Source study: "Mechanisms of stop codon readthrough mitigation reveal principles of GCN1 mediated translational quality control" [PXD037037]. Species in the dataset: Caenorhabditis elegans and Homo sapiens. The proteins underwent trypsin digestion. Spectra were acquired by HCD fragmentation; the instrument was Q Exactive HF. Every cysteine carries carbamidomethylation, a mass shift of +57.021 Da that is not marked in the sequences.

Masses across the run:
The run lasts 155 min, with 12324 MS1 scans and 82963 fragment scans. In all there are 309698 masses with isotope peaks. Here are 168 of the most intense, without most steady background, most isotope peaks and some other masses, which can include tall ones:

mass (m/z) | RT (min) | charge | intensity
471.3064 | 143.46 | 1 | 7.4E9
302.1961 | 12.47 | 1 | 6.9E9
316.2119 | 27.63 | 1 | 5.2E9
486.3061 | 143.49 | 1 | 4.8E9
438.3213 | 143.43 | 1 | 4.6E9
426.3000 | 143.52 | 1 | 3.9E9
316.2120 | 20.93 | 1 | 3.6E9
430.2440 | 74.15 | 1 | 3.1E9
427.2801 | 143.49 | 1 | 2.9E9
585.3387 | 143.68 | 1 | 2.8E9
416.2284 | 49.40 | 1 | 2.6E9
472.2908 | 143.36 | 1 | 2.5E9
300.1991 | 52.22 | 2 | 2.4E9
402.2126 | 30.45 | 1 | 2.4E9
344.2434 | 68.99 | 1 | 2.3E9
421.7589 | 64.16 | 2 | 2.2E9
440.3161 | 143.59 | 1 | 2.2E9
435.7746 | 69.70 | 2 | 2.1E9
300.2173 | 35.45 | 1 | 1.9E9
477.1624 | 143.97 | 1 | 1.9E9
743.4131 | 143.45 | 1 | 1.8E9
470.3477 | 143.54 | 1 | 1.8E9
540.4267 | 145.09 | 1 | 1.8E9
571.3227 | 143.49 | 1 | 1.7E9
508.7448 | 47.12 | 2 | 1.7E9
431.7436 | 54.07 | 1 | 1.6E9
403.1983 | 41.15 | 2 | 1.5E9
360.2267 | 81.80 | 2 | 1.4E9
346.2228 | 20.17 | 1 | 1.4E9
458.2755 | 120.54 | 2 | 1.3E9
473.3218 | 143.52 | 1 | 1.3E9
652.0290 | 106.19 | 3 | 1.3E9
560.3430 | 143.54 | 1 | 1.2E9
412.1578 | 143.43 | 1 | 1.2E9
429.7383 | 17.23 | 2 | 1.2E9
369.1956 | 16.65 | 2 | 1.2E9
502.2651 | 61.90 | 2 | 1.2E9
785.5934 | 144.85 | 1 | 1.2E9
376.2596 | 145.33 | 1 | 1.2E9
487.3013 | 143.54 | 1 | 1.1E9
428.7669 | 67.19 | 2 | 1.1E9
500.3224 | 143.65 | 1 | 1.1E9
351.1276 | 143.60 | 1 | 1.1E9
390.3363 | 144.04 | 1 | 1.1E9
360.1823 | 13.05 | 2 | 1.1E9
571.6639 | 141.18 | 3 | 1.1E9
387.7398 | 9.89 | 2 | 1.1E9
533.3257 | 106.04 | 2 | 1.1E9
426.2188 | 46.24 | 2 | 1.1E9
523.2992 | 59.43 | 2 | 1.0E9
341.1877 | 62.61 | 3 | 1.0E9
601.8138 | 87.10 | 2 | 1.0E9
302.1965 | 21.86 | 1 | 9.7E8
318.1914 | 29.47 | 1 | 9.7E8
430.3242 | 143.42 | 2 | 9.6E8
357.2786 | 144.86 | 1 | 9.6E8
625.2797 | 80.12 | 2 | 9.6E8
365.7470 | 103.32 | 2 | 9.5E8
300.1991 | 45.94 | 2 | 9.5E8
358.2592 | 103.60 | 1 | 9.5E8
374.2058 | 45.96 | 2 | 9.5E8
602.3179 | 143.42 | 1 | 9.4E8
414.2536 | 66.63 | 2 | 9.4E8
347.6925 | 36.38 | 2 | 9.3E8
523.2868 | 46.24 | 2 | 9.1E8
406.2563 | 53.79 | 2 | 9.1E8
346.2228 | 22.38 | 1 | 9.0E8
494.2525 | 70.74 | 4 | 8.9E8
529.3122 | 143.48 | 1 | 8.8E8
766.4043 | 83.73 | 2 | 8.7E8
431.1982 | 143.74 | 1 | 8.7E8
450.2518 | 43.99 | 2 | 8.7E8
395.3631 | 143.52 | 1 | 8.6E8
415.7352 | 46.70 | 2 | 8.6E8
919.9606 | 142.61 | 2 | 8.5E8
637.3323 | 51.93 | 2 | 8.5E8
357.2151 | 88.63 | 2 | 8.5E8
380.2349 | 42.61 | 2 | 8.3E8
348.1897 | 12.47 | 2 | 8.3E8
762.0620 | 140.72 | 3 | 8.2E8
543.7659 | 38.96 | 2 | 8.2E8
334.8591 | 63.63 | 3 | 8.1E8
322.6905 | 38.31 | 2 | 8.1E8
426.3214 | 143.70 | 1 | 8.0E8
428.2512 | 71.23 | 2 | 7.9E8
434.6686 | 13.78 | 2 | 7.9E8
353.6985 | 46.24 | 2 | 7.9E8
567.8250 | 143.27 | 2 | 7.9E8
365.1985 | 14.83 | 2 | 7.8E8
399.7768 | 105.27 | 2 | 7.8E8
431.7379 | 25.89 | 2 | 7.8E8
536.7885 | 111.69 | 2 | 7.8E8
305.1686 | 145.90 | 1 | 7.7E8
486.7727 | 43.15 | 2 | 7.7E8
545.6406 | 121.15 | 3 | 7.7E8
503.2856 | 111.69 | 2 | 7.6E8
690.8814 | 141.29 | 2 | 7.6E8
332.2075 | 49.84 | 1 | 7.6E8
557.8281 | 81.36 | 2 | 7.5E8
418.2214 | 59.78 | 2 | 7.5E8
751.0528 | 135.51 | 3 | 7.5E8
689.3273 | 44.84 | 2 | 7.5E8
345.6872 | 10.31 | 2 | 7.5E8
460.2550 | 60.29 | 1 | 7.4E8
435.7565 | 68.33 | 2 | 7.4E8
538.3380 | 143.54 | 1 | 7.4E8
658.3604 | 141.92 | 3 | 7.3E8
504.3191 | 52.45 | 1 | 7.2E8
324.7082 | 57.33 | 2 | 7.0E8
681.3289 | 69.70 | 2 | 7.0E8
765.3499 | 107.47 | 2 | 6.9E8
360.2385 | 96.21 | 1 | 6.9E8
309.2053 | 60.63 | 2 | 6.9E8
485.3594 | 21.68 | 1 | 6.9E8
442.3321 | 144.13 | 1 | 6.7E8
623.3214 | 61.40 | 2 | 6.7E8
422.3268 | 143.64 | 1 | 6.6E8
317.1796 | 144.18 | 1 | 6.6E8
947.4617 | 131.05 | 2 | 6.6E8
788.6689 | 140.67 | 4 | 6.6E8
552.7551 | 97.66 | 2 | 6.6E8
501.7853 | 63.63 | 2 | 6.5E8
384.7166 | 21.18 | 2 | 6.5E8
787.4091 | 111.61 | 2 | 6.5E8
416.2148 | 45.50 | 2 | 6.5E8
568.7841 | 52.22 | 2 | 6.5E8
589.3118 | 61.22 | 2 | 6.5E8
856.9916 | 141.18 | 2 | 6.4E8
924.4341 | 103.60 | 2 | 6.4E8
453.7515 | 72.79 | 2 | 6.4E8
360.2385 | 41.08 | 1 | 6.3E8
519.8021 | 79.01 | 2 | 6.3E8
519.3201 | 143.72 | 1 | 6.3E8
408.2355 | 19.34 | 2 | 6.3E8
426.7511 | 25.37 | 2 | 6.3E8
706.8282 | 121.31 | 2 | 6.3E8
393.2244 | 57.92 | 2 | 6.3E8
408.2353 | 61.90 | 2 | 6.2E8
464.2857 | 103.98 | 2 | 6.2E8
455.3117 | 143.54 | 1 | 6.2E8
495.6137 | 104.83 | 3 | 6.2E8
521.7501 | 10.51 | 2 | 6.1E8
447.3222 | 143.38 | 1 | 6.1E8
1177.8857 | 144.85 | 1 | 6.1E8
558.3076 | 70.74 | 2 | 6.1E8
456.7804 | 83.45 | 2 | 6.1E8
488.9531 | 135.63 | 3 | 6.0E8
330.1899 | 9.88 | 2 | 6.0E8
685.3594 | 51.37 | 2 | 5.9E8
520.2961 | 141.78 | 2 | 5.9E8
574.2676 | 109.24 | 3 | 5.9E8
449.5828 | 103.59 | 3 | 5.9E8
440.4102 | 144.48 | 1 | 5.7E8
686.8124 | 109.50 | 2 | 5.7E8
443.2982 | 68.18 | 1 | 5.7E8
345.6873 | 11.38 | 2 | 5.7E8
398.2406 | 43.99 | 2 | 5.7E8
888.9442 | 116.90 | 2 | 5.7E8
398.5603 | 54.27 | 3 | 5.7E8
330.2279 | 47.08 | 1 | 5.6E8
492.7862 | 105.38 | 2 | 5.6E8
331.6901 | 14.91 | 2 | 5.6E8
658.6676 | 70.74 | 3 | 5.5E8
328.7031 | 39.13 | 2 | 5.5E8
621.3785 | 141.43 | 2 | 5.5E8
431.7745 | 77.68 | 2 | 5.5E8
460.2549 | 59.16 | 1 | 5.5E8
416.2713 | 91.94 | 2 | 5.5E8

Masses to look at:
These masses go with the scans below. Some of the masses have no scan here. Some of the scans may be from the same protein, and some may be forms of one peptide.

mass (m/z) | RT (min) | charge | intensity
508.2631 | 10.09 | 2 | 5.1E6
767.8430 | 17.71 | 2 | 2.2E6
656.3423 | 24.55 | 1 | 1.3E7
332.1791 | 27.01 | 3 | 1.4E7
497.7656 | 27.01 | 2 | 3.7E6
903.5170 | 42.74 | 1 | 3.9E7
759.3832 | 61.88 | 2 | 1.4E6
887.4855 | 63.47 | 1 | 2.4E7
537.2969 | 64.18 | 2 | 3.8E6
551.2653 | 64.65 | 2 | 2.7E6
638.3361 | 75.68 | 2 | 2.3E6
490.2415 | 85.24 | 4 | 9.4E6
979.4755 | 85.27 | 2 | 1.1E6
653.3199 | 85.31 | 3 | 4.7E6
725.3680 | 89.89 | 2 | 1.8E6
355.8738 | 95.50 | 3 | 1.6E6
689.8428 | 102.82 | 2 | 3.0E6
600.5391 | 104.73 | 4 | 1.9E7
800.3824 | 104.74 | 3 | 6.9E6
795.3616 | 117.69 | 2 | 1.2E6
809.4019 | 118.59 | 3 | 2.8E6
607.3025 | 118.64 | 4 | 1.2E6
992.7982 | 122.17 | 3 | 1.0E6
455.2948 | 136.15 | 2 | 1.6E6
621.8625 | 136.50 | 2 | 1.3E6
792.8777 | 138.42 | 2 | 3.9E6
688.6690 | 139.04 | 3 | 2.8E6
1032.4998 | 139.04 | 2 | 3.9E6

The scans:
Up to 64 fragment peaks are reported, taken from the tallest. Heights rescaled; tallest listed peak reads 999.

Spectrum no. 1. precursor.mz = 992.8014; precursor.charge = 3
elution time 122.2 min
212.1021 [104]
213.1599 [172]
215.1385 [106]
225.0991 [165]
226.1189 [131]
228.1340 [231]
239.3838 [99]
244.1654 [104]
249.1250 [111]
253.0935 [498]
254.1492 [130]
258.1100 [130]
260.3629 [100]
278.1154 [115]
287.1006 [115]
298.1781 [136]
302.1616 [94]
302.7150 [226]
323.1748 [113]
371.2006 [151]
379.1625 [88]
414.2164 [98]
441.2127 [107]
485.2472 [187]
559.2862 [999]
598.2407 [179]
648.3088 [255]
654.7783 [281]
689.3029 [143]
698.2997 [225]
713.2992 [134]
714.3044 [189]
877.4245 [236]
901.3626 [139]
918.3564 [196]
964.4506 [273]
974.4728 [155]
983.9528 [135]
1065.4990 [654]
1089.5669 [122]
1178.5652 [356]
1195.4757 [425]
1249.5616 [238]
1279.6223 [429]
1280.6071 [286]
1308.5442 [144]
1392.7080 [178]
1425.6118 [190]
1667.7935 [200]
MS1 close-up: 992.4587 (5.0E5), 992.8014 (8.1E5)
Plausible peptides: no confident match

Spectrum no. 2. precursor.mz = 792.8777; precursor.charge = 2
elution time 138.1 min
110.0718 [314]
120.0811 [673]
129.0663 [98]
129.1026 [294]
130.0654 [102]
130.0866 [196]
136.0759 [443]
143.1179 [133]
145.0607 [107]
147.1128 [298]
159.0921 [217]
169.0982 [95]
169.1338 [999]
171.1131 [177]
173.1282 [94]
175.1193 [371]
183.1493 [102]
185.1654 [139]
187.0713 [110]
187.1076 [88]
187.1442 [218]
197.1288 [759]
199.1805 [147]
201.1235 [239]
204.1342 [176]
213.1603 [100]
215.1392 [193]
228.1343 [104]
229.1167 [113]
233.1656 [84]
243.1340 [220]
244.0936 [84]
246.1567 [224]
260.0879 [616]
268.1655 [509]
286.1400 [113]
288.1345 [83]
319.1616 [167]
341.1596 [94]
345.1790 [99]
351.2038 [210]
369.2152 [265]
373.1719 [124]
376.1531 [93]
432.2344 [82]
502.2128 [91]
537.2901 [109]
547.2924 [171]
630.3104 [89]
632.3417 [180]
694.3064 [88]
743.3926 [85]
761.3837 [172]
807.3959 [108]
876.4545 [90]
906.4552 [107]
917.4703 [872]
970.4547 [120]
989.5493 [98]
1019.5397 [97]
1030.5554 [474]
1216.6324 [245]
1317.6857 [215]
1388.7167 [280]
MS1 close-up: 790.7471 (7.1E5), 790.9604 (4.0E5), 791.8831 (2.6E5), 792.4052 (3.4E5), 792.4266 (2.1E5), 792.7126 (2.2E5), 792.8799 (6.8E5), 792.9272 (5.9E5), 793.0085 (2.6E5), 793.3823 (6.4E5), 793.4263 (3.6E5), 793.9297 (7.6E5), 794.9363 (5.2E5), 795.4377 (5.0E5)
Plausible peptides:
  SGDLELYIM(+15.99)DIDGK [0.99]
From: Protein TolB (tag-10, G5EG67)
Identified fragments: {"y_1": 147.1128, "y_2": 204.1342, "y_3": 319.1616, "y_6": 694.3064, "y_7": 807.3959, "y_8": 970.4547, "b_2": 145.0607, "b_3": 260.0879, "b_4": 373.1719, "b_5": 502.2128, "y_1-H2O": 129.1026, "y_1-NH3": 130.0866, "y_2-NH3": 187.1076, "y_6-CH4SO": 630.3104, "y_7-CH4SO": 743.3926, "y_8-CH4SO": 906.4552, "y_9-CH4SO": 1019.5397, "a_4": 345.1790, "immonium Y": 136.0759}

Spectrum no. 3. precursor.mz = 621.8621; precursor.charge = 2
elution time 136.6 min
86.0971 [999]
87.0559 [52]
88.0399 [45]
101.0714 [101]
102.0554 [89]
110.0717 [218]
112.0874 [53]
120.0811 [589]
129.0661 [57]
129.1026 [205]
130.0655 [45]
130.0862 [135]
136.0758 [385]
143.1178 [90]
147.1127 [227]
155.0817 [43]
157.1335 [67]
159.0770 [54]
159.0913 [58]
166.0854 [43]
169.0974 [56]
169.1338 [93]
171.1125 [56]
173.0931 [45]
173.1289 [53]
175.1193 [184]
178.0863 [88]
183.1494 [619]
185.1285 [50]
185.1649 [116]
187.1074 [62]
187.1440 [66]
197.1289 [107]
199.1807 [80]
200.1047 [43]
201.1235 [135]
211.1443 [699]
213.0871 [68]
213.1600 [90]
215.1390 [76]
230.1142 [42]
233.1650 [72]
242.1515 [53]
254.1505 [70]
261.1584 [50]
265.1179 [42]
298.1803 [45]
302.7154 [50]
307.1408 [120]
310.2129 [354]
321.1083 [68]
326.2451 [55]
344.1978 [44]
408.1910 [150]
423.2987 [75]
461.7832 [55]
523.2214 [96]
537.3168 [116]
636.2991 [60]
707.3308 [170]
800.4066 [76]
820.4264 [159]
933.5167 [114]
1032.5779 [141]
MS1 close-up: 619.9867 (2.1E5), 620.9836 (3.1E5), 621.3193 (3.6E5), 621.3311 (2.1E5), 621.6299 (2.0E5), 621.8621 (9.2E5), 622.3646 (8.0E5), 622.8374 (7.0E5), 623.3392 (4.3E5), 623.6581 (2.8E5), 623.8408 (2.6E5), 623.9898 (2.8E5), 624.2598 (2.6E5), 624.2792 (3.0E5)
Plausible peptides:
  PLVLIALDTCK [0.99]
From: phosphoglucomutase (alpha-D-glucose-1,6-bisphosphate-dependent) (pgm-1, Q21742)
Identified fragments: {"y_1": 147.1127, "y_2": 307.1408, "y_3": 408.1910, "y_4": 523.2214, "y_5": 636.2991, "y_6": 707.3308, "y_7": 820.4264, "y_8": 933.5167, "y_9": 1032.5779, "b_2": 211.1443, "b_3": 310.2129, "b_4": 423.2987, "y_1-H2O": 129.1026, "y_1-NH3": 130.0862, "a_2": 183.1494, "internal IA-CO": 157.1335, "internal IA": 185.1285, "internal LV-CO": 185.1649, "internal LV": 213.1600, "internal LVL": 326.2451, "immonium L/I": 86.0971, "immonium D": 88.0399}

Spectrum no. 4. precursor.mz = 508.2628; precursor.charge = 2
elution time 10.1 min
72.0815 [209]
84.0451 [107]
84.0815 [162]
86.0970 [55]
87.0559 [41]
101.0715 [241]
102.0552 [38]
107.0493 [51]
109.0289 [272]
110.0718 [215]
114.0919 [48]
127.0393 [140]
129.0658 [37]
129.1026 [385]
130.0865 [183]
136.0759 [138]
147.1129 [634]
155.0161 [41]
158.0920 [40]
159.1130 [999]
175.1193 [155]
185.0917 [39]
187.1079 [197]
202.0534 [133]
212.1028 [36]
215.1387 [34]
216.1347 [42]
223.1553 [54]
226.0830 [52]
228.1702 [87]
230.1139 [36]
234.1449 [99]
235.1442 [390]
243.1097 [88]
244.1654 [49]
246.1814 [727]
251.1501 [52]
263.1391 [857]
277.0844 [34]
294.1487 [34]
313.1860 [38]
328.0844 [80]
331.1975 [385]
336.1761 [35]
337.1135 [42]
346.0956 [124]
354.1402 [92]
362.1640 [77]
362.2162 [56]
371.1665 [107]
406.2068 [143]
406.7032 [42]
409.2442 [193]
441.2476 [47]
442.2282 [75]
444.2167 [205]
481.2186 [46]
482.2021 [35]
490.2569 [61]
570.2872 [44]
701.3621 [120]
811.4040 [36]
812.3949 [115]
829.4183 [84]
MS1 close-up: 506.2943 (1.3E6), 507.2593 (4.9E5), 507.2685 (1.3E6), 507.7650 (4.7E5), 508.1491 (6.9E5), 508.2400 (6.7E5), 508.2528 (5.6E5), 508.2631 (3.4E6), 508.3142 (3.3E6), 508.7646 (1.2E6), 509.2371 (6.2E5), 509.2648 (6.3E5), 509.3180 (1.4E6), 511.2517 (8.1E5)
Plausible peptides:
  SVQNQQPSK [0.99]
From: Eukaryotic translation initiation factor 3 subunit L (eif-3.L, Q95QW0)
Identified fragments: {"y_1": 147.1129, "y_2": 234.1449, "y_3": 331.1975, "y_6": 701.3621, "y_7": 829.4183, "b_2": 187.1079, "y_1-H2O": 129.1026, "y_1-NH3": 130.0865, "y_2-H2O": 216.1347, "y_3-H2O": 313.1860, "y_4-H2O": 441.2476, "y_4-NH3": 442.2282, "y_5-NH3": 570.2872, "y_7-H2O": 811.4040, "y_7-NH3": 812.3949, "y_7-H2O²⁺": 406.2068, "y_7-NH3²⁺": 406.7032, "a_2": 159.1130, "internal QNQ": 371.1665, "immonium V": 72.0815, "immonium Q-NH3": 84.0451, "immonium K-NH3": 84.0815, "immonium N": 87.0559, "immonium Q": 101.0715}

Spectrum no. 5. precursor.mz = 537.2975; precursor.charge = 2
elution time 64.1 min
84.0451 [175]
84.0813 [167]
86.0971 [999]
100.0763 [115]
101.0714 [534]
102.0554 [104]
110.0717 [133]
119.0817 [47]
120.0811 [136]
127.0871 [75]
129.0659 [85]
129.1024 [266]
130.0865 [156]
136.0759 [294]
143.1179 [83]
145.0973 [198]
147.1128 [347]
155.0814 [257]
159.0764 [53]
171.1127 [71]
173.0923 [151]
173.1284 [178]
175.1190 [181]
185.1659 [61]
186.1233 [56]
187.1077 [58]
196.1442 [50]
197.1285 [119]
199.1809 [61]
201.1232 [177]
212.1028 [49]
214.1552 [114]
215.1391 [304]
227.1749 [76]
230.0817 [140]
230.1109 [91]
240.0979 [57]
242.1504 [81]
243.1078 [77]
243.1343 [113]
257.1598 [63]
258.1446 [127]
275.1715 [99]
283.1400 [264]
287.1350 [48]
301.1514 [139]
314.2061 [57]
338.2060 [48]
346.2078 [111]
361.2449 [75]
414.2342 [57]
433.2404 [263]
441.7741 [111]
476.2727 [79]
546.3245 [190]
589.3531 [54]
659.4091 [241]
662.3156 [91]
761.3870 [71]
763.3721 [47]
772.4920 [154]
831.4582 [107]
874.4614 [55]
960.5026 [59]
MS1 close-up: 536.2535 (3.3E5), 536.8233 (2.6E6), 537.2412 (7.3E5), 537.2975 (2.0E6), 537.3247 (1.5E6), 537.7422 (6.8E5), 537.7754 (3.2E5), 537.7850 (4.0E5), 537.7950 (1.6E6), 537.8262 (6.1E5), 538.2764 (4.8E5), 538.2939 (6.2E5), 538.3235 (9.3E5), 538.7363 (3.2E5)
Plausible peptides:
  LENQLDTLK [0.99]
From: PHD-type domain-containing protein (CELE_F53H1.4, O45075)
Identified fragments: {"y_1": 147.1128, "y_3": 361.2449, "y_4": 476.2727, "y_5": 589.3531, "y_7": 831.4582, "y_8": 960.5026, "b_2": 243.1343, "y_1-H2O": 129.1024, "y_1-NH3": 130.0865, "a_2": 215.1391, "immonium E-H2O": 84.0451, "immonium K-NH3": 84.0813, "immonium L/I": 86.0971, "immonium Q": 101.0714, "immonium E": 102.0554}

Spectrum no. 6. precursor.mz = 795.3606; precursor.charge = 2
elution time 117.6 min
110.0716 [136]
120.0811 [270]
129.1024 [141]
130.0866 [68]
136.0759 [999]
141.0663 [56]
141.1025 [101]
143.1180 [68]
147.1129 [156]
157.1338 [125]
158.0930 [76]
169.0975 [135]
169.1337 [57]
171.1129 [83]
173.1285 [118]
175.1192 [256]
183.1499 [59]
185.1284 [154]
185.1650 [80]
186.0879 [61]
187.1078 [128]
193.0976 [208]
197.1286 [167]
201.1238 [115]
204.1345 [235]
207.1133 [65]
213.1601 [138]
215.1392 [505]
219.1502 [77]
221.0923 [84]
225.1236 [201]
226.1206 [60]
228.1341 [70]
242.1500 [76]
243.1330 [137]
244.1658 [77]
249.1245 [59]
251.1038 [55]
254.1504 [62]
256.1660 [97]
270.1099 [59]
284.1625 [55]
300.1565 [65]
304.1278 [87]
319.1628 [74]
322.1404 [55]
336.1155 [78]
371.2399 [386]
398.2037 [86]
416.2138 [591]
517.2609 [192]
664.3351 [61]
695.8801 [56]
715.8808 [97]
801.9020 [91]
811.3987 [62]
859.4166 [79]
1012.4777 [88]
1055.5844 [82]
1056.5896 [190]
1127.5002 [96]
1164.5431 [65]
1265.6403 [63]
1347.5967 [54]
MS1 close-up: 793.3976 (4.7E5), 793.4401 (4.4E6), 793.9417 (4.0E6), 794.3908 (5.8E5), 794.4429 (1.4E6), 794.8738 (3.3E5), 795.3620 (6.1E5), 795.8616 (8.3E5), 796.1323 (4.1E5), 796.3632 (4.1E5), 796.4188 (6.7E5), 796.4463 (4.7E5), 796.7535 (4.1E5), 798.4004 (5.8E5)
Plausible peptides:
  ELGYDGGSFFTPDGK [0.99]
From: Protein TolB (tag-10, G5EG67)
Identified fragments: {"y_1": 147.1129, "y_2": 204.1345, "y_3": 319.1628, "y_4": 416.2138, "y_5": 517.2609, "y_6": 664.3351, "y_7": 811.3987, "y_10": 1012.4777, "y_11": 1127.5002, "y_13": 1347.5967, "b_2": 243.1330, "b_3": 300.1565, "y_1-H2O": 129.1024, "y_1-NH3": 130.0866, "y_2-NH3": 187.1078, "y_4-H2O": 398.2037, "b_2-H2O": 225.1236, "a_2": 215.1392, "internal LG-CO": 143.1180, "internal LG": 171.1129, "internal GY-CO": 193.0976, "internal GY": 221.0923, "internal FT": 249.1245, "internal PDG": 270.1099, "immonium F": 120.0811, "immonium Y": 136.0759}

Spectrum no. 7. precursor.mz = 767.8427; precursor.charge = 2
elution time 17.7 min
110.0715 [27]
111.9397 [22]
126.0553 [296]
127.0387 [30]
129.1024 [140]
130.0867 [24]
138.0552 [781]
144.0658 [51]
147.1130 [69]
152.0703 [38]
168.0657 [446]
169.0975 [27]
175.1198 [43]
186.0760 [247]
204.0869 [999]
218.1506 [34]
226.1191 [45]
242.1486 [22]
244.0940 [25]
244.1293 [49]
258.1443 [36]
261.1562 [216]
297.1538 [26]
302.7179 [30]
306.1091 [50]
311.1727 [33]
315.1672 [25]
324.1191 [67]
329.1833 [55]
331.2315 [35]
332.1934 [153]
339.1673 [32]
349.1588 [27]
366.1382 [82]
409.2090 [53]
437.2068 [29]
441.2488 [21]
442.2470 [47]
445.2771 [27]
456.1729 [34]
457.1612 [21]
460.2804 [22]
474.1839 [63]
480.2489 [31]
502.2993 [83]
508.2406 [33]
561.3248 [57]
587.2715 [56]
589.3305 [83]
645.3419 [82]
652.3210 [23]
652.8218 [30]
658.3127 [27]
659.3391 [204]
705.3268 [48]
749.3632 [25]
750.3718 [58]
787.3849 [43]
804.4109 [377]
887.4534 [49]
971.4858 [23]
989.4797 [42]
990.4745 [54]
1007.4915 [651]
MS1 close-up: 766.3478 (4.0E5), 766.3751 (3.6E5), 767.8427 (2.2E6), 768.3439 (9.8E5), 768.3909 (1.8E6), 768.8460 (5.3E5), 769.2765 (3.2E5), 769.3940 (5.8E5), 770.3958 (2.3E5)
Plausible peptides:
  N(+730.26)ETEIAK [0.90]
From: Protein TolB (tag-10, G5EG67)
Identified fragments: {"y_1": 147.1130, "y_2": 218.1506, "y_3": 331.2315, "y_4": 460.2804, "y_5": 561.3248, "b_2": 244.0940, "b_4": 474.1839, "b_5": 587.2715, "b_6": 658.3127, "y_1-H2O": 129.1024, "y_1-NH3": 130.0867, "b_4-H2O": 456.1729, "b_4-NH3": 457.1612, "HexNAc fragment": 138.0552, "HexNAc fragment": 144.0658, "HexNAc-2H2O": 168.0657, "HexNAc-H2O": 186.0760, "HexNAc": 204.0869, "HexHexNAc": 366.1382, "Y0": 804.4109, "Y1": 1007.4915}

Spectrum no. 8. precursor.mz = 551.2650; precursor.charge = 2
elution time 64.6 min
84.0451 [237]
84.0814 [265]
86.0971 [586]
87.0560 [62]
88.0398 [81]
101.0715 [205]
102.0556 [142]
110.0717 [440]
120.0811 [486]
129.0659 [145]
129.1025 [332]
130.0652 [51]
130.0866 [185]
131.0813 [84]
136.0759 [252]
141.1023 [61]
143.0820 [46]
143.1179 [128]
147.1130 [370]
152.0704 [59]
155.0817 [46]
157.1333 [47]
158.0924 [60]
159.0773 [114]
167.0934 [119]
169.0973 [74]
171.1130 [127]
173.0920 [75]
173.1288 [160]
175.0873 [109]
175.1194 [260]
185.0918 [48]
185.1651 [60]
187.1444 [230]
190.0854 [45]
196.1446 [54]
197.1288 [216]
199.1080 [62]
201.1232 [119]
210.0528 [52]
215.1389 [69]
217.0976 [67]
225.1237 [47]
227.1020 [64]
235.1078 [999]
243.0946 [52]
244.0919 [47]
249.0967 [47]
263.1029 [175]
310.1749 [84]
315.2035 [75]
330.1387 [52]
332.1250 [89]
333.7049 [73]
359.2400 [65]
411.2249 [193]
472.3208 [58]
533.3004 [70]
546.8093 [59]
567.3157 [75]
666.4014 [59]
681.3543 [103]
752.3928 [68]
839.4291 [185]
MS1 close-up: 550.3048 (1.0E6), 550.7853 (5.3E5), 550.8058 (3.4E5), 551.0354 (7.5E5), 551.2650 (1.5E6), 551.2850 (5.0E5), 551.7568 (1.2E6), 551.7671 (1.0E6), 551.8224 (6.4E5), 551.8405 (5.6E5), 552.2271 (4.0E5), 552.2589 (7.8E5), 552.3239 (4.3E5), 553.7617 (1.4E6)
Plausible peptides:
  DFSANGVTYK [0.99]
From: phosphoglucomutase (alpha-D-glucose-1,6-bisphosphate-dependent) (pgm-1, Q21742)
Identified fragments: {"y_1": 147.1130, "y_2": 310.1749, "y_3": 411.2249, "y_5": 567.3157, "y_6": 681.3543, "y_7": 752.3928, "y_8": 839.4291, "b_2": 263.1029, "y_1-H2O": 129.1025, "y_1-NH3": 130.0866, "b_3-H2O": 332.1250, "a_1": 88.0398, "a_2": 235.1078, "internal SANG": 330.1387, "immonium K-NH3": 84.0814, "immonium N": 87.0560, "immonium F": 120.0811, "immonium Y": 136.0759}

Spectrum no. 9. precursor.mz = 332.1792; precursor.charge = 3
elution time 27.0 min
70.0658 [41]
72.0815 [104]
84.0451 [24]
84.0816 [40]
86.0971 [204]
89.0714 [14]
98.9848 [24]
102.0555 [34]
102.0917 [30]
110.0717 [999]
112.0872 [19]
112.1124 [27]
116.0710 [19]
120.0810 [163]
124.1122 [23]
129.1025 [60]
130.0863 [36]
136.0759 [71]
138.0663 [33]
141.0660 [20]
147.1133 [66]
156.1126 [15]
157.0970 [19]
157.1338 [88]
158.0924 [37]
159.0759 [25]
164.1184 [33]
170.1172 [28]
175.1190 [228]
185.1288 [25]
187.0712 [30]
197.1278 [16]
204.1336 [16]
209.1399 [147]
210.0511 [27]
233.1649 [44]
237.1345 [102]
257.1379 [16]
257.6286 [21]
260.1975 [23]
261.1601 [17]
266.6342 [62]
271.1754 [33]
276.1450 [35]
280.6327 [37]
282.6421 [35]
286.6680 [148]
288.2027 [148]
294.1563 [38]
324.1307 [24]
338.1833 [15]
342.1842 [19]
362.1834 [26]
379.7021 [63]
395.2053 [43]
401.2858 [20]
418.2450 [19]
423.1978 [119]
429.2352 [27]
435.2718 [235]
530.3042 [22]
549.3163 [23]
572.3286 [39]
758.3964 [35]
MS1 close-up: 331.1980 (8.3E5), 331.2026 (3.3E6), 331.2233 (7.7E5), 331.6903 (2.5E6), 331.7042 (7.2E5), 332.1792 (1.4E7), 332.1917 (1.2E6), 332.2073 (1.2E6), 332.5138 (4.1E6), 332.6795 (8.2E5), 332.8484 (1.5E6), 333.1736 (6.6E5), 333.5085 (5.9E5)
Plausible peptides:
  HVGEHFIR [0.99]
From: Eukaryotic translation initiation factor 3 subunit L (eif-3.L, Q95QW0)
Identified fragments: {"y_1": 175.1190, "y_2": 288.2027, "y_3": 435.2718, "y_4": 572.3286, "y_4²⁺": 286.6680, "y_6": 758.3964, "y_6²⁺": 379.7021, "y_7²⁺": 429.2352, "b_2": 237.1345, "b_3": 294.1563, "b_4": 423.1978, "b_5²⁺": 280.6327, "y_1-NH3": 158.0924, "y_2-NH3": 271.1754, "y_3-NH3": 418.2450, "y_5-H2O²⁺": 342.1842, "b_3-H2O": 276.1450, "a_2": 209.1399, "a_4": 395.2053, "internal VG-CO": 129.1025, "internal VG": 157.0970, "internal GE-CO": 159.0759, "internal GE": 187.0712, "internal FI-CO": 233.1649, "internal FI": 261.1601, "internal GEH": 324.1307, "immonium V": 72.0815, "immonium E-H2O": 84.0451, "immonium L/I": 86.0971, "immonium E": 102.0555, "immonium H": 110.0717, "immonium R-NH3": 112.0872, "immonium F": 120.0810}

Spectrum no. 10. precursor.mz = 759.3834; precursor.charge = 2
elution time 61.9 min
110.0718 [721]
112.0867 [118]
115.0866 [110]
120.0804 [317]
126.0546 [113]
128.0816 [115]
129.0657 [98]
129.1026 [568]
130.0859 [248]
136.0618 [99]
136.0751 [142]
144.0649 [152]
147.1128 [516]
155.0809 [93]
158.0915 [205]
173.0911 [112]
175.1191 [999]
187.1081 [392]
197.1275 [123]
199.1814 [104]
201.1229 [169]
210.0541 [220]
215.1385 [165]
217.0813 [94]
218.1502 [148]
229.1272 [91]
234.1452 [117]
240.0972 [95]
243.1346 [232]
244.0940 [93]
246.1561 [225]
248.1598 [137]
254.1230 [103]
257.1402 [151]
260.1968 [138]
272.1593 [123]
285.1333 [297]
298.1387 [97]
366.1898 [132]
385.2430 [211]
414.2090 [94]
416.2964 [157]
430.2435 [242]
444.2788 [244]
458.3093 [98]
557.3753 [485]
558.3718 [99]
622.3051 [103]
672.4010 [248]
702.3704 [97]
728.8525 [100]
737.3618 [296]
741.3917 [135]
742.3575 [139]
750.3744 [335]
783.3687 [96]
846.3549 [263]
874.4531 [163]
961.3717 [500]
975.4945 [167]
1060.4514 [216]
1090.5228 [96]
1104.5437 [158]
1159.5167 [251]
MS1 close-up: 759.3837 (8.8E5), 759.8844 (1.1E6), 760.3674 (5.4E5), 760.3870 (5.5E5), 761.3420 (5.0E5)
Plausible peptides:
  (+42.01)-TNRETSDDVVIAR [0.99]
From: Cytokinesis defective protein 7 (cyk-7, P34325)
Identified fragments: {"y_1": 175.1191, "y_2": 246.1561, "y_4": 458.3093, "y_5": 557.3753, "y_6": 672.4010, "y_8": 874.4531, "y_9": 975.4945, "y_10": 1104.5437, "b_1": 144.0649, "b_3": 414.2090, "b_7": 846.3549, "b_8": 961.3717, "b_9": 1060.4514, "b_10": 1159.5167, "y_1-NH3": 158.0915, "y_2-NH3": 229.1272, "y_11-NH3²⁺": 622.3051, "b_2-H2O": 240.0972, "p-H2O²⁺": 750.3744, "immonium R-NH3": 112.0867}

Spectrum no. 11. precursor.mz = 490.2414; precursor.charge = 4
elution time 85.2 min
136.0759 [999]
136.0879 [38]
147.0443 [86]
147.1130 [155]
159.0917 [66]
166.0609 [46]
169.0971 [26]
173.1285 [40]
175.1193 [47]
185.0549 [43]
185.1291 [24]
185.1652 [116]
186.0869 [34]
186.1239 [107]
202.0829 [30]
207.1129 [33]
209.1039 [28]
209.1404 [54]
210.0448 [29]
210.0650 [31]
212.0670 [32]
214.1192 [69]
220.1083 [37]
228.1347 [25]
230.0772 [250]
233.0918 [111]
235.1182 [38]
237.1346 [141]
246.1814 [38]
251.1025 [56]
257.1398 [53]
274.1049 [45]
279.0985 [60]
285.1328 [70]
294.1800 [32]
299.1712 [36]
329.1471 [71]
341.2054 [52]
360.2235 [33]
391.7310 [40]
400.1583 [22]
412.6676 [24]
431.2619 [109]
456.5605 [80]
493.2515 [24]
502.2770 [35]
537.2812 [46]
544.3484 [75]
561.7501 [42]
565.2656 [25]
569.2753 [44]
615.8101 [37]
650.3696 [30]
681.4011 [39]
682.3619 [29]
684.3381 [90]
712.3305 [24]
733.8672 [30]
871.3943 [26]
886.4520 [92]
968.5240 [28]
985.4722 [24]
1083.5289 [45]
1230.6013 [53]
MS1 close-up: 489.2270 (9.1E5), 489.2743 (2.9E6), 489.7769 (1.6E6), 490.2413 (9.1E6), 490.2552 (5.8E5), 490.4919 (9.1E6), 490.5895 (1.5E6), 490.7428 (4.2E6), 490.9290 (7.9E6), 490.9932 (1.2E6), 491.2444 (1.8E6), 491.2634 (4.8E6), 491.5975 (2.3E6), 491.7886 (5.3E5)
Plausible peptides:
  YDNVVHFDGETHLANVK [0.99]
From: Protein TolB (tag-10, G5EG67)
Identified fragments: {"y_1": 147.1130, "y_2": 246.1814, "y_3": 360.2235, "y_4": 431.2619, "y_5": 544.3484, "y_6": 681.4011, "y_6²⁺": 341.2054, "y_7²⁺": 391.7310, "y_9": 968.5240, "y_10": 1083.5289, "y_11": 1230.6013, "y_11²⁺": 615.8101, "y_12²⁺": 684.3381, "y_12³⁺": 456.5605, "y_13²⁺": 733.8672, "b_2": 279.0985, "a_2": 251.1025, "internal LA": 185.1291, "internal AN": 186.0869, "internal NV-CO": 186.1239, "internal DN-CO": 202.0829, "internal VH-CO": 209.1404, "internal NV": 214.1192, "internal DN": 230.0772, "internal VH": 237.1346, "internal HF-CO": 257.1398, "internal HF": 285.1328, "internal LAN": 299.1712, "internal DNV": 329.1471, "internal HFD": 400.1583, "immonium Y": 136.0759}

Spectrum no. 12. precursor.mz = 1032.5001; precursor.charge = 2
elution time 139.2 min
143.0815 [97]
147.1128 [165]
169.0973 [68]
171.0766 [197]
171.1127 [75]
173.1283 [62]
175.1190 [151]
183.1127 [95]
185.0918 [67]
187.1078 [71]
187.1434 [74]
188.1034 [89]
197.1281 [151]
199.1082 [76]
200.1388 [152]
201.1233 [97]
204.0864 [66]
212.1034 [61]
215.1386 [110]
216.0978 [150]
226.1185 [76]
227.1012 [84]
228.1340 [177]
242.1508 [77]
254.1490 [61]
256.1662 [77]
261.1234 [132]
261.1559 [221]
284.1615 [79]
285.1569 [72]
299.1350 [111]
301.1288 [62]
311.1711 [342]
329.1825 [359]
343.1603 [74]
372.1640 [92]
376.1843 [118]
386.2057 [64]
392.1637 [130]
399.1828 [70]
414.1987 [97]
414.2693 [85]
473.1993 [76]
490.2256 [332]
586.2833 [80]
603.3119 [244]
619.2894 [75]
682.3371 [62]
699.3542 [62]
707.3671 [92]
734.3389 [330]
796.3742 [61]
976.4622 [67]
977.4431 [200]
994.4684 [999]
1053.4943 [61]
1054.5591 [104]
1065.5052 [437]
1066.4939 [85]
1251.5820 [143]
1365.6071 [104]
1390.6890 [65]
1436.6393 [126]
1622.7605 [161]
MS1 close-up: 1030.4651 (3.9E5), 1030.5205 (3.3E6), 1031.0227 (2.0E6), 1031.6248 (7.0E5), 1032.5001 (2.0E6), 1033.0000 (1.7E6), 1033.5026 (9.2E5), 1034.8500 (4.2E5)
Plausible peptides:
  ITNLGEANWAPYMLNDNK [0.99]
From: Protein TolB (tag-10, G5EG67)
Identified fragments: {"y_1": 147.1128, "y_2": 261.1559, "y_3": 376.1843, "y_4": 490.2256, "y_5": 603.3119, "y_8": 994.4684, "y_9": 1065.5052, "y_10": 1251.5820, "b_2": 215.1386, "b_3": 329.1825, "y_4-NH3": 473.1993, "y_5-NH3": 586.2833, "y_8-H2O": 976.4622, "y_8-NH3": 977.4431, "b_2-H2O": 197.1281, "b_3-H2O": 311.1711, "b_7-NH3": 682.3371, "b_8-NH3": 796.3742, "b_10-NH3": 1053.4943, "a_2": 187.1434, "internal AP": 169.0973, "internal LG": 171.1127, "internal TN-CO": 188.1034, "internal NL-CO": 200.1388, "internal TN": 216.0978, "internal NL": 228.1340, "internal PY": 261.1234, "internal NLG": 285.1569, "internal NW": 301.1288, "internal LND": 343.1603, "internal ANW": 372.1640, "internal TNLG": 386.2057, "internal PYM": 392.1637, "internal NLGE": 414.1987, "internal PYMLN": 619.2894}

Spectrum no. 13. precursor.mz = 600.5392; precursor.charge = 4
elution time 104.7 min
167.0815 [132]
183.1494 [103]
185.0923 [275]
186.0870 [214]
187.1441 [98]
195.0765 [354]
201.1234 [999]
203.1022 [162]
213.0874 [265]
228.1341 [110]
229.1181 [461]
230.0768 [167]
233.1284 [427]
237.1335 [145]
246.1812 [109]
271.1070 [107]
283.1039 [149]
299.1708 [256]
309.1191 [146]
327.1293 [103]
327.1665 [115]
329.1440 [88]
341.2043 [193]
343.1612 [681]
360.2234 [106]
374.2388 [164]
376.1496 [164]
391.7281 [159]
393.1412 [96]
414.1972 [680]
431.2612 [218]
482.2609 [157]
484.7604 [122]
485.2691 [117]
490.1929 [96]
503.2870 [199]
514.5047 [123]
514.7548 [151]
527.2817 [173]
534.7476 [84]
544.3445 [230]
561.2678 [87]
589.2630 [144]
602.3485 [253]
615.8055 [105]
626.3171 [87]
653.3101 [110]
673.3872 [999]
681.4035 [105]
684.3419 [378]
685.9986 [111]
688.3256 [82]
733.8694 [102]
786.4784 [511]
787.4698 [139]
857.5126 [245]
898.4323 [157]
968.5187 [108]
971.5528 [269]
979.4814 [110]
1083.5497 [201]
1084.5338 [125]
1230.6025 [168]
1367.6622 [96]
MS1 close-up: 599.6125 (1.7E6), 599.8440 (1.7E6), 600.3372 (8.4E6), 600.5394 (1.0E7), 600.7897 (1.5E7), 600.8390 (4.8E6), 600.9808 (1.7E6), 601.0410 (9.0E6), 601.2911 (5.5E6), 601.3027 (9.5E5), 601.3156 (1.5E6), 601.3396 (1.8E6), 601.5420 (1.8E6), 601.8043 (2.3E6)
Compared with scan 11, this peptide measures about 441.19 Da heavier. Shared peaks include scan 11's y_6²⁺, y_7²⁺, y_9, y_10, y_11, y_11²⁺, y_12²⁺ and y_13²⁺.
Plausible peptides:
  ETNPYDNVVHFDGETHLANVK [0.99]
From: Protein TolB (tag-10, G5EG67)
Identified fragments: {"y_2": 246.1812, "y_3": 360.2234, "y_4": 431.2612, "y_5": 544.3445, "y_6": 681.4035, "y_6²⁺": 341.2043, "y_7²⁺": 391.7281, "y_9": 968.5187, "y_9²⁺": 484.7604, "y_10": 1083.5497, "y_11": 1230.6025, "y_11²⁺": 615.8055, "y_12": 1367.6622, "y_12²⁺": 684.3419, "y_13²⁺": 733.8694, "y_17²⁺": 979.4814, "y_17³⁺": 653.3101, "y_18⁴⁺": 514.5047, "b_2-H2O": 213.0874, "b_3-H2O": 327.1293, "a_2": 203.1022, "internal LAN": 299.1708, "internal DNV": 329.1440, "internal PYD": 376.1496, "internal YDN": 393.1412, "internal NPYD": 490.1929, "internal PYDNV": 589.2630, "internal PYDNVV": 688.3256, "y_18⁴⁺ M+1": 514.7548}

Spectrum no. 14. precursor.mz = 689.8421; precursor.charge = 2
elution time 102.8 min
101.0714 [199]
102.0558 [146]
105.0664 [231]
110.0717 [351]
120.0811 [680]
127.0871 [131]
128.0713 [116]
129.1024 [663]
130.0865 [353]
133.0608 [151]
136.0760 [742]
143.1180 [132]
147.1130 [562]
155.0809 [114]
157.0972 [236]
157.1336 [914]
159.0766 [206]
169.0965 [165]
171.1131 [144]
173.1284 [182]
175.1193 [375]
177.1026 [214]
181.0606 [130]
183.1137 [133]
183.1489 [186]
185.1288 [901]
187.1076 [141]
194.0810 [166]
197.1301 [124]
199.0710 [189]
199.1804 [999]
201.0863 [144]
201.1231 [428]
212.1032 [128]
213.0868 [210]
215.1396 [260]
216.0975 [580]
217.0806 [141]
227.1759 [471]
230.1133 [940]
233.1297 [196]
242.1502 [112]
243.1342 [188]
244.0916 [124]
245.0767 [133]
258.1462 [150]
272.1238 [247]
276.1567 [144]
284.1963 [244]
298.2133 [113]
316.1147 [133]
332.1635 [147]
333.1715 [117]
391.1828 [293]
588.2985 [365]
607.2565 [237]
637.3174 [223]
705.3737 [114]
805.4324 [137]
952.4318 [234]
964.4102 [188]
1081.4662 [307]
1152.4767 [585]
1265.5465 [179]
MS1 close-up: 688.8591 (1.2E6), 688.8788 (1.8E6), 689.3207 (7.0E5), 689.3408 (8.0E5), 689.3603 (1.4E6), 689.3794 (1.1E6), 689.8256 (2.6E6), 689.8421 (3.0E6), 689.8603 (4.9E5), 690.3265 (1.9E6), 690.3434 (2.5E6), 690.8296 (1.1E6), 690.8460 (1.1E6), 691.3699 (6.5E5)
Plausible peptides:
  IAIEDAEFVDEK [0.99]
From: PHD-type domain-containing protein (CELE_F53H1.4, O45075)
Identified fragments: {"y_1": 147.1130, "y_2": 276.1567, "y_3": 391.1828, "y_5": 637.3174, "y_8": 952.4318, "y_9": 1081.4662, "b_2": 185.1288, "b_3": 298.2133, "y_1-H2O": 129.1024, "y_1-NH3": 130.0865, "y_2-H2O": 258.1462, "a_2": 157.1336, "internal EDA": 316.1147, "immonium E": 102.0558, "immonium F": 120.0811}

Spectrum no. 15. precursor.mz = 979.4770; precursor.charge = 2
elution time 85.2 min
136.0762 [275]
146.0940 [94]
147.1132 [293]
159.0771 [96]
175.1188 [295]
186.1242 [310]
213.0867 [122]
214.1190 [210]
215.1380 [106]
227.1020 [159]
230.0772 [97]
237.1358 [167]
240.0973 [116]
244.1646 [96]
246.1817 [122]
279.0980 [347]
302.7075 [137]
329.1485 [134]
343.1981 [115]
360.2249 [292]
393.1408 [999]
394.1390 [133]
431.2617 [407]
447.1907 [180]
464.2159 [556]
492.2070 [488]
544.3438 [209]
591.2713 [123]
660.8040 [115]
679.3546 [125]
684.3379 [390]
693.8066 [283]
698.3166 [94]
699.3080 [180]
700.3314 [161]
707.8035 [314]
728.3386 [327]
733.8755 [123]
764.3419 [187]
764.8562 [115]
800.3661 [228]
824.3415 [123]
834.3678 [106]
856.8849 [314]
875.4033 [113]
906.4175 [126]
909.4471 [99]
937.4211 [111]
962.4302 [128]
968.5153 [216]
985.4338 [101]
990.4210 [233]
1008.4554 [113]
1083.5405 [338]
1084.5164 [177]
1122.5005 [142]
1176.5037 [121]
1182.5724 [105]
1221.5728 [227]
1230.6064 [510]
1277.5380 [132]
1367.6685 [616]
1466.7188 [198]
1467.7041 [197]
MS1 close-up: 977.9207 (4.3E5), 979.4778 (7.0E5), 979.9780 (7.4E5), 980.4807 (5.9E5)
Same neutral mass as scan 11, in a different charge state and at about the same time. Recurring here: scan 11's y_3, y_4, y_5, y_9, y_10, y_11, y_12²⁺ and y_13²⁺.
Plausible peptides:
  YDNVVHFDGETHLANVK [0.99]
From: Protein TolB (tag-10, G5EG67)
Identified fragments: {"y_1": 147.1132, "y_2": 246.1817, "y_3": 360.2249, "y_4": 431.2617, "y_5": 544.3438, "y_9": 968.5153, "y_10": 1083.5405, "y_11": 1230.6064, "y_12": 1367.6685, "y_12²⁺": 684.3379, "y_13": 1466.7188, "y_13²⁺": 733.8755, "b_2": 279.0980, "b_3": 393.1408, "b_4": 492.2070, "b_5": 591.2713, "b_6": 728.3386, "b_7": 875.4033, "b_8": 990.4210, "b_10": 1176.5037, "b_11": 1277.5380, "b_12²⁺": 707.8035, "b_13²⁺": 764.3419, "b_15²⁺": 856.8849, "b_16²⁺": 906.4175, "y_3-NH3": 343.1981, "a_4": 464.2159, "a_8": 962.4302, "internal NV-CO": 186.1242, "internal NV": 214.1190, "internal DN": 230.0772, "internal VH": 237.1358, "immonium Y": 136.0762}

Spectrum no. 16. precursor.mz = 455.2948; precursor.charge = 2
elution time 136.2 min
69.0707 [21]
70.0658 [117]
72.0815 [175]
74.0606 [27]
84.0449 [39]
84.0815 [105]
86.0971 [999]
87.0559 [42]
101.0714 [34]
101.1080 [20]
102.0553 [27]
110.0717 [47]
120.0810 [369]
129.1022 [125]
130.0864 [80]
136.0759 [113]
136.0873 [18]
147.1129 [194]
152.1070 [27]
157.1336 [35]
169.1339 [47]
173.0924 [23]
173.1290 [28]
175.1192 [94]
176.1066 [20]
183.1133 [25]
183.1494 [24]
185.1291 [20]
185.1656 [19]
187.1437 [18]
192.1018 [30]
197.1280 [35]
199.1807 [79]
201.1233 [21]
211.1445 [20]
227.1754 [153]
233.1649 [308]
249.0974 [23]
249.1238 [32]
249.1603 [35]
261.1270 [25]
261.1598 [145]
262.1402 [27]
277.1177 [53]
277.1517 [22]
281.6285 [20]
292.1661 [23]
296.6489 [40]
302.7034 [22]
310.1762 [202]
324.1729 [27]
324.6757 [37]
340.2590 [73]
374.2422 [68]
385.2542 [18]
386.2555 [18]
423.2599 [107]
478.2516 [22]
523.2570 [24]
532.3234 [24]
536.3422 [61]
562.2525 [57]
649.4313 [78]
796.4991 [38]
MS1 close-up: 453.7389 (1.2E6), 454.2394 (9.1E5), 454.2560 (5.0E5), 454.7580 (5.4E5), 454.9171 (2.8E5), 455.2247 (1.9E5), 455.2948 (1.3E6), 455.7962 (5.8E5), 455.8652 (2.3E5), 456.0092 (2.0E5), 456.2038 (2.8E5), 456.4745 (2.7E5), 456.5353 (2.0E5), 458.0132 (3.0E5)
Plausible peptides:
  IFILLYK [0.65]
  LFIILYK [0.35]
Mass alone cannot separate the I and L versions.
From: Eukaryotic translation initiation factor 3 subunit L (eif-3.L, Q95QW0)
Identified fragments under the best match: {"y_1": 147.1129, "y_2": 310.1762, "y_3": 423.2599, "y_4": 536.3422, "y_5": 649.4313, "y_6": 796.4991, "b_2": 261.1598, "b_3": 374.2422, "y_1-H2O": 129.1022, "y_1-NH3": 130.0864, "y_2-H2O": 292.1661, "a_2": 233.1649, "internal IL-CO": 199.1807, "internal IL": 227.1754, "internal ILL": 340.2590, "immonium K-NH3": 84.0815, "immonium L/I": 86.0971, "immonium K": 101.1080, "immonium F": 120.0810, "immonium Y": 136.0759}

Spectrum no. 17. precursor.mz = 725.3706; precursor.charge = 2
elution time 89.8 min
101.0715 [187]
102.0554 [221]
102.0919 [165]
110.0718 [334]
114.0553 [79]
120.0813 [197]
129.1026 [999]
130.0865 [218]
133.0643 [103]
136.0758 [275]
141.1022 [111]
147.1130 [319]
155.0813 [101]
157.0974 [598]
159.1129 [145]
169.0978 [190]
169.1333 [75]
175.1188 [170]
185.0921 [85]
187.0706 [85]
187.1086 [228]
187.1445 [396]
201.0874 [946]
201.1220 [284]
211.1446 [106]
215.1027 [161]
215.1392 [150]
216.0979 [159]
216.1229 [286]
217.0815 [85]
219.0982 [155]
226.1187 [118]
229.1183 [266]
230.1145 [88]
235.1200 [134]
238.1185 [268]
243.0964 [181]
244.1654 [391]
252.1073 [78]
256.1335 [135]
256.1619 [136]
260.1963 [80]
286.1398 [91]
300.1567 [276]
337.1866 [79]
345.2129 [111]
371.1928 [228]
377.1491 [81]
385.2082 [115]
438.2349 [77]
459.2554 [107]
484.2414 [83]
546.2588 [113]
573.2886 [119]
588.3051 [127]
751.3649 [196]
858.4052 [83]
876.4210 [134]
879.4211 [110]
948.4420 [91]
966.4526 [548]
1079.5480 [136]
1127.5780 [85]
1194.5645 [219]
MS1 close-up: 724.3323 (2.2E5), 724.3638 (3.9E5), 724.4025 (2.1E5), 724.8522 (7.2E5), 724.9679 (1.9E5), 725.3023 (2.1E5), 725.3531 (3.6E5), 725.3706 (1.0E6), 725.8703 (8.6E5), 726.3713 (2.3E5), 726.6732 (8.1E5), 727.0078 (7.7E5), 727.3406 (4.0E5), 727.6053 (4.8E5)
Plausible peptides:
  GVVDISQYENTPK [0.90]
From: Phosphate transporter (pitr-3, Q17455)
Identified fragments: {"y_1": 147.1130, "y_2": 244.1654, "y_3": 345.2129, "y_4": 459.2554, "y_5": 588.3051, "y_6": 751.3649, "y_7": 879.4211, "y_8": 966.4526, "y_9": 1079.5480, "y_10": 1194.5645, "b_2": 157.0974, "b_4": 371.1928, "y_1-NH3": 130.0865, "y_8-H2O": 948.4420, "a_2": 129.1026, "immonium Q": 101.0715, "immonium E": 102.0554, "immonium Y": 136.0758}

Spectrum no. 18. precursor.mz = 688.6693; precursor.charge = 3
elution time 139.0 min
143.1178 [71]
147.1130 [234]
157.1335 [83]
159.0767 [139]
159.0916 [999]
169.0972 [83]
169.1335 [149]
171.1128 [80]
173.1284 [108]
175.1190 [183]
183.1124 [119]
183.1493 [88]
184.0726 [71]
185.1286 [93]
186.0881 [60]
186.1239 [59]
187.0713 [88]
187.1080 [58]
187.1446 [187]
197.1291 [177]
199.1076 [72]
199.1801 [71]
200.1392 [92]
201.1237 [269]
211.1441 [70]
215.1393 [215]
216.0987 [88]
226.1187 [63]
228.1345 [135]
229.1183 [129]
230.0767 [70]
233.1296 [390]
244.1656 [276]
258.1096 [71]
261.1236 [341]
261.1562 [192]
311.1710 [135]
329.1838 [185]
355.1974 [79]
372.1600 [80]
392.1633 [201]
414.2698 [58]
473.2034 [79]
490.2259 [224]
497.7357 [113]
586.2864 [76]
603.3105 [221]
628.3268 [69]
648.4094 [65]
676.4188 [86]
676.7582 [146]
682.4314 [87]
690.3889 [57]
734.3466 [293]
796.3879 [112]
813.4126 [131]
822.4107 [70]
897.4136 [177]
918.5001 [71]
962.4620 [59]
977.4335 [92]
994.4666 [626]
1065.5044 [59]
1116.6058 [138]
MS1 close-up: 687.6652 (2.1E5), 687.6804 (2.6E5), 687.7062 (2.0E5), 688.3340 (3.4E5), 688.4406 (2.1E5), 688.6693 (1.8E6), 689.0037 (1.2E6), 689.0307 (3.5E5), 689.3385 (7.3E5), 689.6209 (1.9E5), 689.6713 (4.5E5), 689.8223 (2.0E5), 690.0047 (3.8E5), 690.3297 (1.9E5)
The same neutral mass as scan 12, in a different charge state and at about the same time. The peaks in common include scan 12's b_2, b_3, y_1, y_2, y_4, y_5, y_8 and y_9.
Plausible peptides:
  ITNLGEANWAPYMLNDNK [0.99]
From: Protein TolB (tag-10, G5EG67)
Identified fragments: {"y_1": 147.1130, "y_2": 261.1562, "y_4": 490.2259, "y_5": 603.3105, "y_6": 734.3466, "y_7": 897.4136, "y_8": 994.4666, "y_8²⁺": 497.7357, "y_9": 1065.5044, "b_2": 215.1393, "b_3": 329.1838, "b_6": 628.3268, "b_8": 813.4126, "y_4-NH3": 473.2034, "y_5-NH3": 586.2864, "y_8-NH3": 977.4335, "b_2-H2O": 197.1291, "b_3-H2O": 311.1710, "b_8-NH3": 796.3879, "a_2": 187.1446, "internal LG-CO": 143.1178, "internal GE-CO": 159.0767, "internal AP": 169.0972, "internal LG": 171.1128, "internal AN": 186.0881, "internal GE": 187.0713, "internal NL-CO": 200.1392, "internal TN": 216.0987, "internal NL": 228.1345, "internal ND": 230.0767, "internal PY-CO": 233.1296, "internal GEA": 258.1096, "internal PY": 261.1236, "internal PYM": 392.1633, "immonium W": 159.0916}

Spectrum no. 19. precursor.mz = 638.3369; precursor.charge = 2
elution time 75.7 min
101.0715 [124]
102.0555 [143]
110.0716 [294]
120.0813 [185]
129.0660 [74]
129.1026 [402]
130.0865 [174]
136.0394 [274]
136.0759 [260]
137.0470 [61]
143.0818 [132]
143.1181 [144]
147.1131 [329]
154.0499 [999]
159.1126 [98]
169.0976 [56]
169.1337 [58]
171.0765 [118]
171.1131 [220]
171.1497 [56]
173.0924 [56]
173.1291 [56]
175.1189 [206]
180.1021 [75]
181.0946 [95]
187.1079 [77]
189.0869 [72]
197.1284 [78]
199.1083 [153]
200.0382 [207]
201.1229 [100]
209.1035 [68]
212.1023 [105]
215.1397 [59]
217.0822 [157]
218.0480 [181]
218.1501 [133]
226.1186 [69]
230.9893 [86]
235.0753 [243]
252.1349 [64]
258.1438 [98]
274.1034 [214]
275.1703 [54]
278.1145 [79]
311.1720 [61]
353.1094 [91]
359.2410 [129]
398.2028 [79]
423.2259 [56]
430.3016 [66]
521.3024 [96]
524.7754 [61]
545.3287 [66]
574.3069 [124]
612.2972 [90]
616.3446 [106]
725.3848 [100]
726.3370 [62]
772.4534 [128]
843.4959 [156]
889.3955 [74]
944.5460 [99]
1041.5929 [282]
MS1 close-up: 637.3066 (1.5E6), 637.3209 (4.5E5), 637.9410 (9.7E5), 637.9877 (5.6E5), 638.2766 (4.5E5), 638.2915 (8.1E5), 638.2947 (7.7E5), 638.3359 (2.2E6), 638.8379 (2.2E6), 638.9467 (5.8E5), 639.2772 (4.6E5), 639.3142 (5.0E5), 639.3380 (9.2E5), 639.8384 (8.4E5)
Plausible peptides:
  SM(+15.99)PTAGAVDLVAK [0.99]
From: phosphoglucomutase (alpha-D-glucose-1,6-bisphosphate-dependent) (pgm-1, Q21742)
Identified fragments: {"y_1": 147.1131, "y_2": 218.1501, "y_4": 430.3016, "y_5": 545.3287, "y_8": 772.4534, "y_9": 843.4959, "y_10": 944.5460, "y_11": 1041.5929, "y_11²⁺": 521.3024, "b_2": 235.0753, "y_1-H2O": 129.1026, "y_1-NH3": 130.0865, "y_2-NH3": 201.1229, "b_2-CH4SO": 171.0765, "internal PTAGA": 398.2028}

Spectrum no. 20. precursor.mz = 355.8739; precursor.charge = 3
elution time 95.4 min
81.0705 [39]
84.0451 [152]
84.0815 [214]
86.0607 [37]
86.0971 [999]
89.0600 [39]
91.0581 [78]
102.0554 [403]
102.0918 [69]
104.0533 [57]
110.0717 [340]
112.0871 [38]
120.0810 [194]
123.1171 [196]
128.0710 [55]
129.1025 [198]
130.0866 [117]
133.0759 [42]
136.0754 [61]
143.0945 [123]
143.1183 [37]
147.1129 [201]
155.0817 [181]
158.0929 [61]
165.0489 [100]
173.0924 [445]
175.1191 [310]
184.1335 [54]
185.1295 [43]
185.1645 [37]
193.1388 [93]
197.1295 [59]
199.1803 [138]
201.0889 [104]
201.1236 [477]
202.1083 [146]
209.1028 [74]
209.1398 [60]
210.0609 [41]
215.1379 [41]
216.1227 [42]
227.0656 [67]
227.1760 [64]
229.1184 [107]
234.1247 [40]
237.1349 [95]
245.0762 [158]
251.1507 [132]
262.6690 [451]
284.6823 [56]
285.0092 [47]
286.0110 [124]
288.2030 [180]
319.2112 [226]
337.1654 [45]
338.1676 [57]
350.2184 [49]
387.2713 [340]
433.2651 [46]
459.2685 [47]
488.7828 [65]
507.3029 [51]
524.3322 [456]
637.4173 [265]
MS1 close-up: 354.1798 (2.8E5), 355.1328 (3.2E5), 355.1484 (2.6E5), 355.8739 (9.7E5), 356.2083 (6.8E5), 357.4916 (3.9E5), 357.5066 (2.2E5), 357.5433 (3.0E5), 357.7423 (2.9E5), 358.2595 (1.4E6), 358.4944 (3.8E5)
Plausible peptides:
  AEDILHVLR [0.99]
From: CRAL-TRIO domain-containing protein (unc-73, O61528)
Identified fragments: {"y_1": 175.1191, "y_2": 288.2030, "y_3": 387.2713, "y_4": 524.3322, "y_4²⁺": 262.6690, "y_5": 637.4173, "y_5²⁺": 319.2112, "y_7²⁺": 433.2651, "b_2": 201.0889, "y_1-NH3": 158.0929, "y_4-NH3": 507.3029, "y_8-H2O²⁺": 488.7828, "a_2": 173.0924, "internal IL-CO": 199.1803, "internal DI-CO": 201.1236, "internal HV-CO": 209.1398, "internal ED-H2O": 227.0656, "internal IL": 227.1760, "internal DI": 229.1184, "internal HV": 237.1349, "internal ED": 245.0762, "internal LH": 251.1507, "internal LHV": 350.2184, "immonium E-H2O": 84.0451, "immonium L/I": 86.0971, "immonium E": 102.0554, "immonium H": 110.0717, "immonium R-NH3": 112.0871}

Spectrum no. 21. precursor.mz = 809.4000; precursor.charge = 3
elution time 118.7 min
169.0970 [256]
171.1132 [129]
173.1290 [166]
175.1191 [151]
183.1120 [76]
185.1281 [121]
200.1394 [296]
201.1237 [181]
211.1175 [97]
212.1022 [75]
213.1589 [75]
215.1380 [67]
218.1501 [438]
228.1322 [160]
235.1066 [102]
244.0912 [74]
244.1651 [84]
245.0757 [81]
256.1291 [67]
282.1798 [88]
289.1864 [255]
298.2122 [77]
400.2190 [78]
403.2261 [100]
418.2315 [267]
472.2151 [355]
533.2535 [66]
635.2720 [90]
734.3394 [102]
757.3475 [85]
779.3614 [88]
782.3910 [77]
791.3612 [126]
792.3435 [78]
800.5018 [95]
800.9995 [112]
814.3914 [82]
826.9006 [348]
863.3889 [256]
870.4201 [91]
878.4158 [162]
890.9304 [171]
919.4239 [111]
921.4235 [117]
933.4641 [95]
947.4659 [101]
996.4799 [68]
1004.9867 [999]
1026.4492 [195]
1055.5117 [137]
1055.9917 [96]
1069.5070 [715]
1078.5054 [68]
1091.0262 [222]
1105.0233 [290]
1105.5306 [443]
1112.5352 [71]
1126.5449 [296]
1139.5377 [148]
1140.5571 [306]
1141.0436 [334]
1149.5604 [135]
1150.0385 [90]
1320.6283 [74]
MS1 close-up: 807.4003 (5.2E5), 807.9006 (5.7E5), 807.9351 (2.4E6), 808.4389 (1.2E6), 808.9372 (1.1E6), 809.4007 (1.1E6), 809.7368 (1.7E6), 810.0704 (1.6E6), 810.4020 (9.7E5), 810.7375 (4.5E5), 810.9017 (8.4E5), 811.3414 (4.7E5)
Plausible peptides:
  AREDYVEYLIERDQIDEAAK [0.99]
From: Pre-mRNA-splicing factor SYF1 (syf-1, P91175)
Identified fragments: {"y_2": 218.1501, "y_3": 289.1864, "y_4": 418.2315, "y_5": 533.2535, "b_4": 472.2151, "b_5": 635.2720, "b_6": 734.3394, "b_7": 863.3889, "b_8": 1026.4492, "b_9": 1139.5377, "b_13²⁺": 826.9006, "b_14²⁺": 890.9304, "b_15²⁺": 947.4659, "b_16²⁺": 1004.9867, "b_17²⁺": 1069.5070, "b_18²⁺": 1105.0233, "b_19²⁺": 1140.5571, "y_2-H2O": 200.1394, "y_2-NH3": 201.1237, "y_4-H2O": 400.2190, "y_18-H2O²⁺": 1091.0262, "b_2-NH3": 211.1175, "b_16-NH3²⁺": 996.4799, "internal DQ": 244.0912, "internal ED": 245.0757, "b_18²⁺ M+1": 1105.5306}

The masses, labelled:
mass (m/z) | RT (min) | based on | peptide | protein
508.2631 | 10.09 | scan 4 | SVQNQQPSK | eif-3.L
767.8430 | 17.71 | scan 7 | N(+730.26)ETEIAK | tag-10
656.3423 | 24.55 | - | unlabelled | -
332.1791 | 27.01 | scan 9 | HVGEHFIR | eif-3.L
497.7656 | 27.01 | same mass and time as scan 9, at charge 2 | HVGEHFIR | eif-3.L
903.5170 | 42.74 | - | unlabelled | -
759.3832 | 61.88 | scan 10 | (+42.01)-TNRETSDDVVIAR | cyk-7
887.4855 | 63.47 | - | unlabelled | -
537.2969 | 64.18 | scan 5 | LENQLDTLK | PHD-type domain-containing protein (O45075)
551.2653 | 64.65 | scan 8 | DFSANGVTYK | pgm-1
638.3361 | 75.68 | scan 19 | SM(+15.99)PTAGAVDLVAK | pgm-1
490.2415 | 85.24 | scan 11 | YDNVVHFDGETHLANVK | tag-10
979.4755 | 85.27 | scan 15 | YDNVVHFDGETHLANVK | tag-10
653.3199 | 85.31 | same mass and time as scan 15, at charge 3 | YDNVVHFDGETHLANVK | tag-10
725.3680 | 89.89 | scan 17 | GVVDISQYENTPK | pitr-3
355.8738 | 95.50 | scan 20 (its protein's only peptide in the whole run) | AEDILHVLR | unc-73 (rests on one peptide)
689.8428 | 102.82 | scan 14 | IAIEDAEFVDEK | PHD-type domain-containing protein (O45075)
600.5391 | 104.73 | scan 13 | ETNPYDNVVHFDGETHLANVK | tag-10
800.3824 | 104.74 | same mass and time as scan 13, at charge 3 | ETNPYDNVVHFDGETHLANVK | tag-10
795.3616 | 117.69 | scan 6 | ELGYDGGSFFTPDGK | tag-10
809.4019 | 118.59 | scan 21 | AREDYVEYLIERDQIDEAAK | syf-1
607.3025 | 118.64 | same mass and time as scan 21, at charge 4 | AREDYVEYLIERDQIDEAAK | syf-1
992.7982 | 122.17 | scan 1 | unlabelled | -
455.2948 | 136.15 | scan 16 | IFILLYK (I or L uncertain) | eif-3.L
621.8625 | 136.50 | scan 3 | PLVLIALDTCK | pgm-1
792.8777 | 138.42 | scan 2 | SGDLELYIM(+15.99)DIDGK | tag-10
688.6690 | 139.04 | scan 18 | ITNLGEANWAPYMLNDNK | tag-10
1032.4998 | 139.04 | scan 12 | ITNLGEANWAPYMLNDNK | tag-10

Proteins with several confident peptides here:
- Scans 2, 6, 7, 11, 12, 13, 15 and 18: 6 peptides of Protein TolB (tag-10, G5EG67). These scans cover residues 54-74, 237-250, 258-272, 283-289 and 319-336 of its 473 residues.
- Scans 3, 8 and 19: 3 peptides of phosphoglucomutase (alpha-D-glucose-1,6-bisphosphate-dependent) (pgm-1, Q21742). These scans cover residues 340-352, 462-471 and 544-554 of its 568 residues.
- Scans 4, 9 and 16: 3 peptides of Eukaryotic translation initiation factor 3 subunit L (eif-3.L, Q95QW0). These scans cover residues 92-98, 316-324 and 510-517 of its 537 residues.
- Scans 5 and 14: 2 peptides of PHD-type domain-containing protein (CELE_F53H1.4, O45075). These scans cover residues 137-148 and 719-727 of its 1275 residues.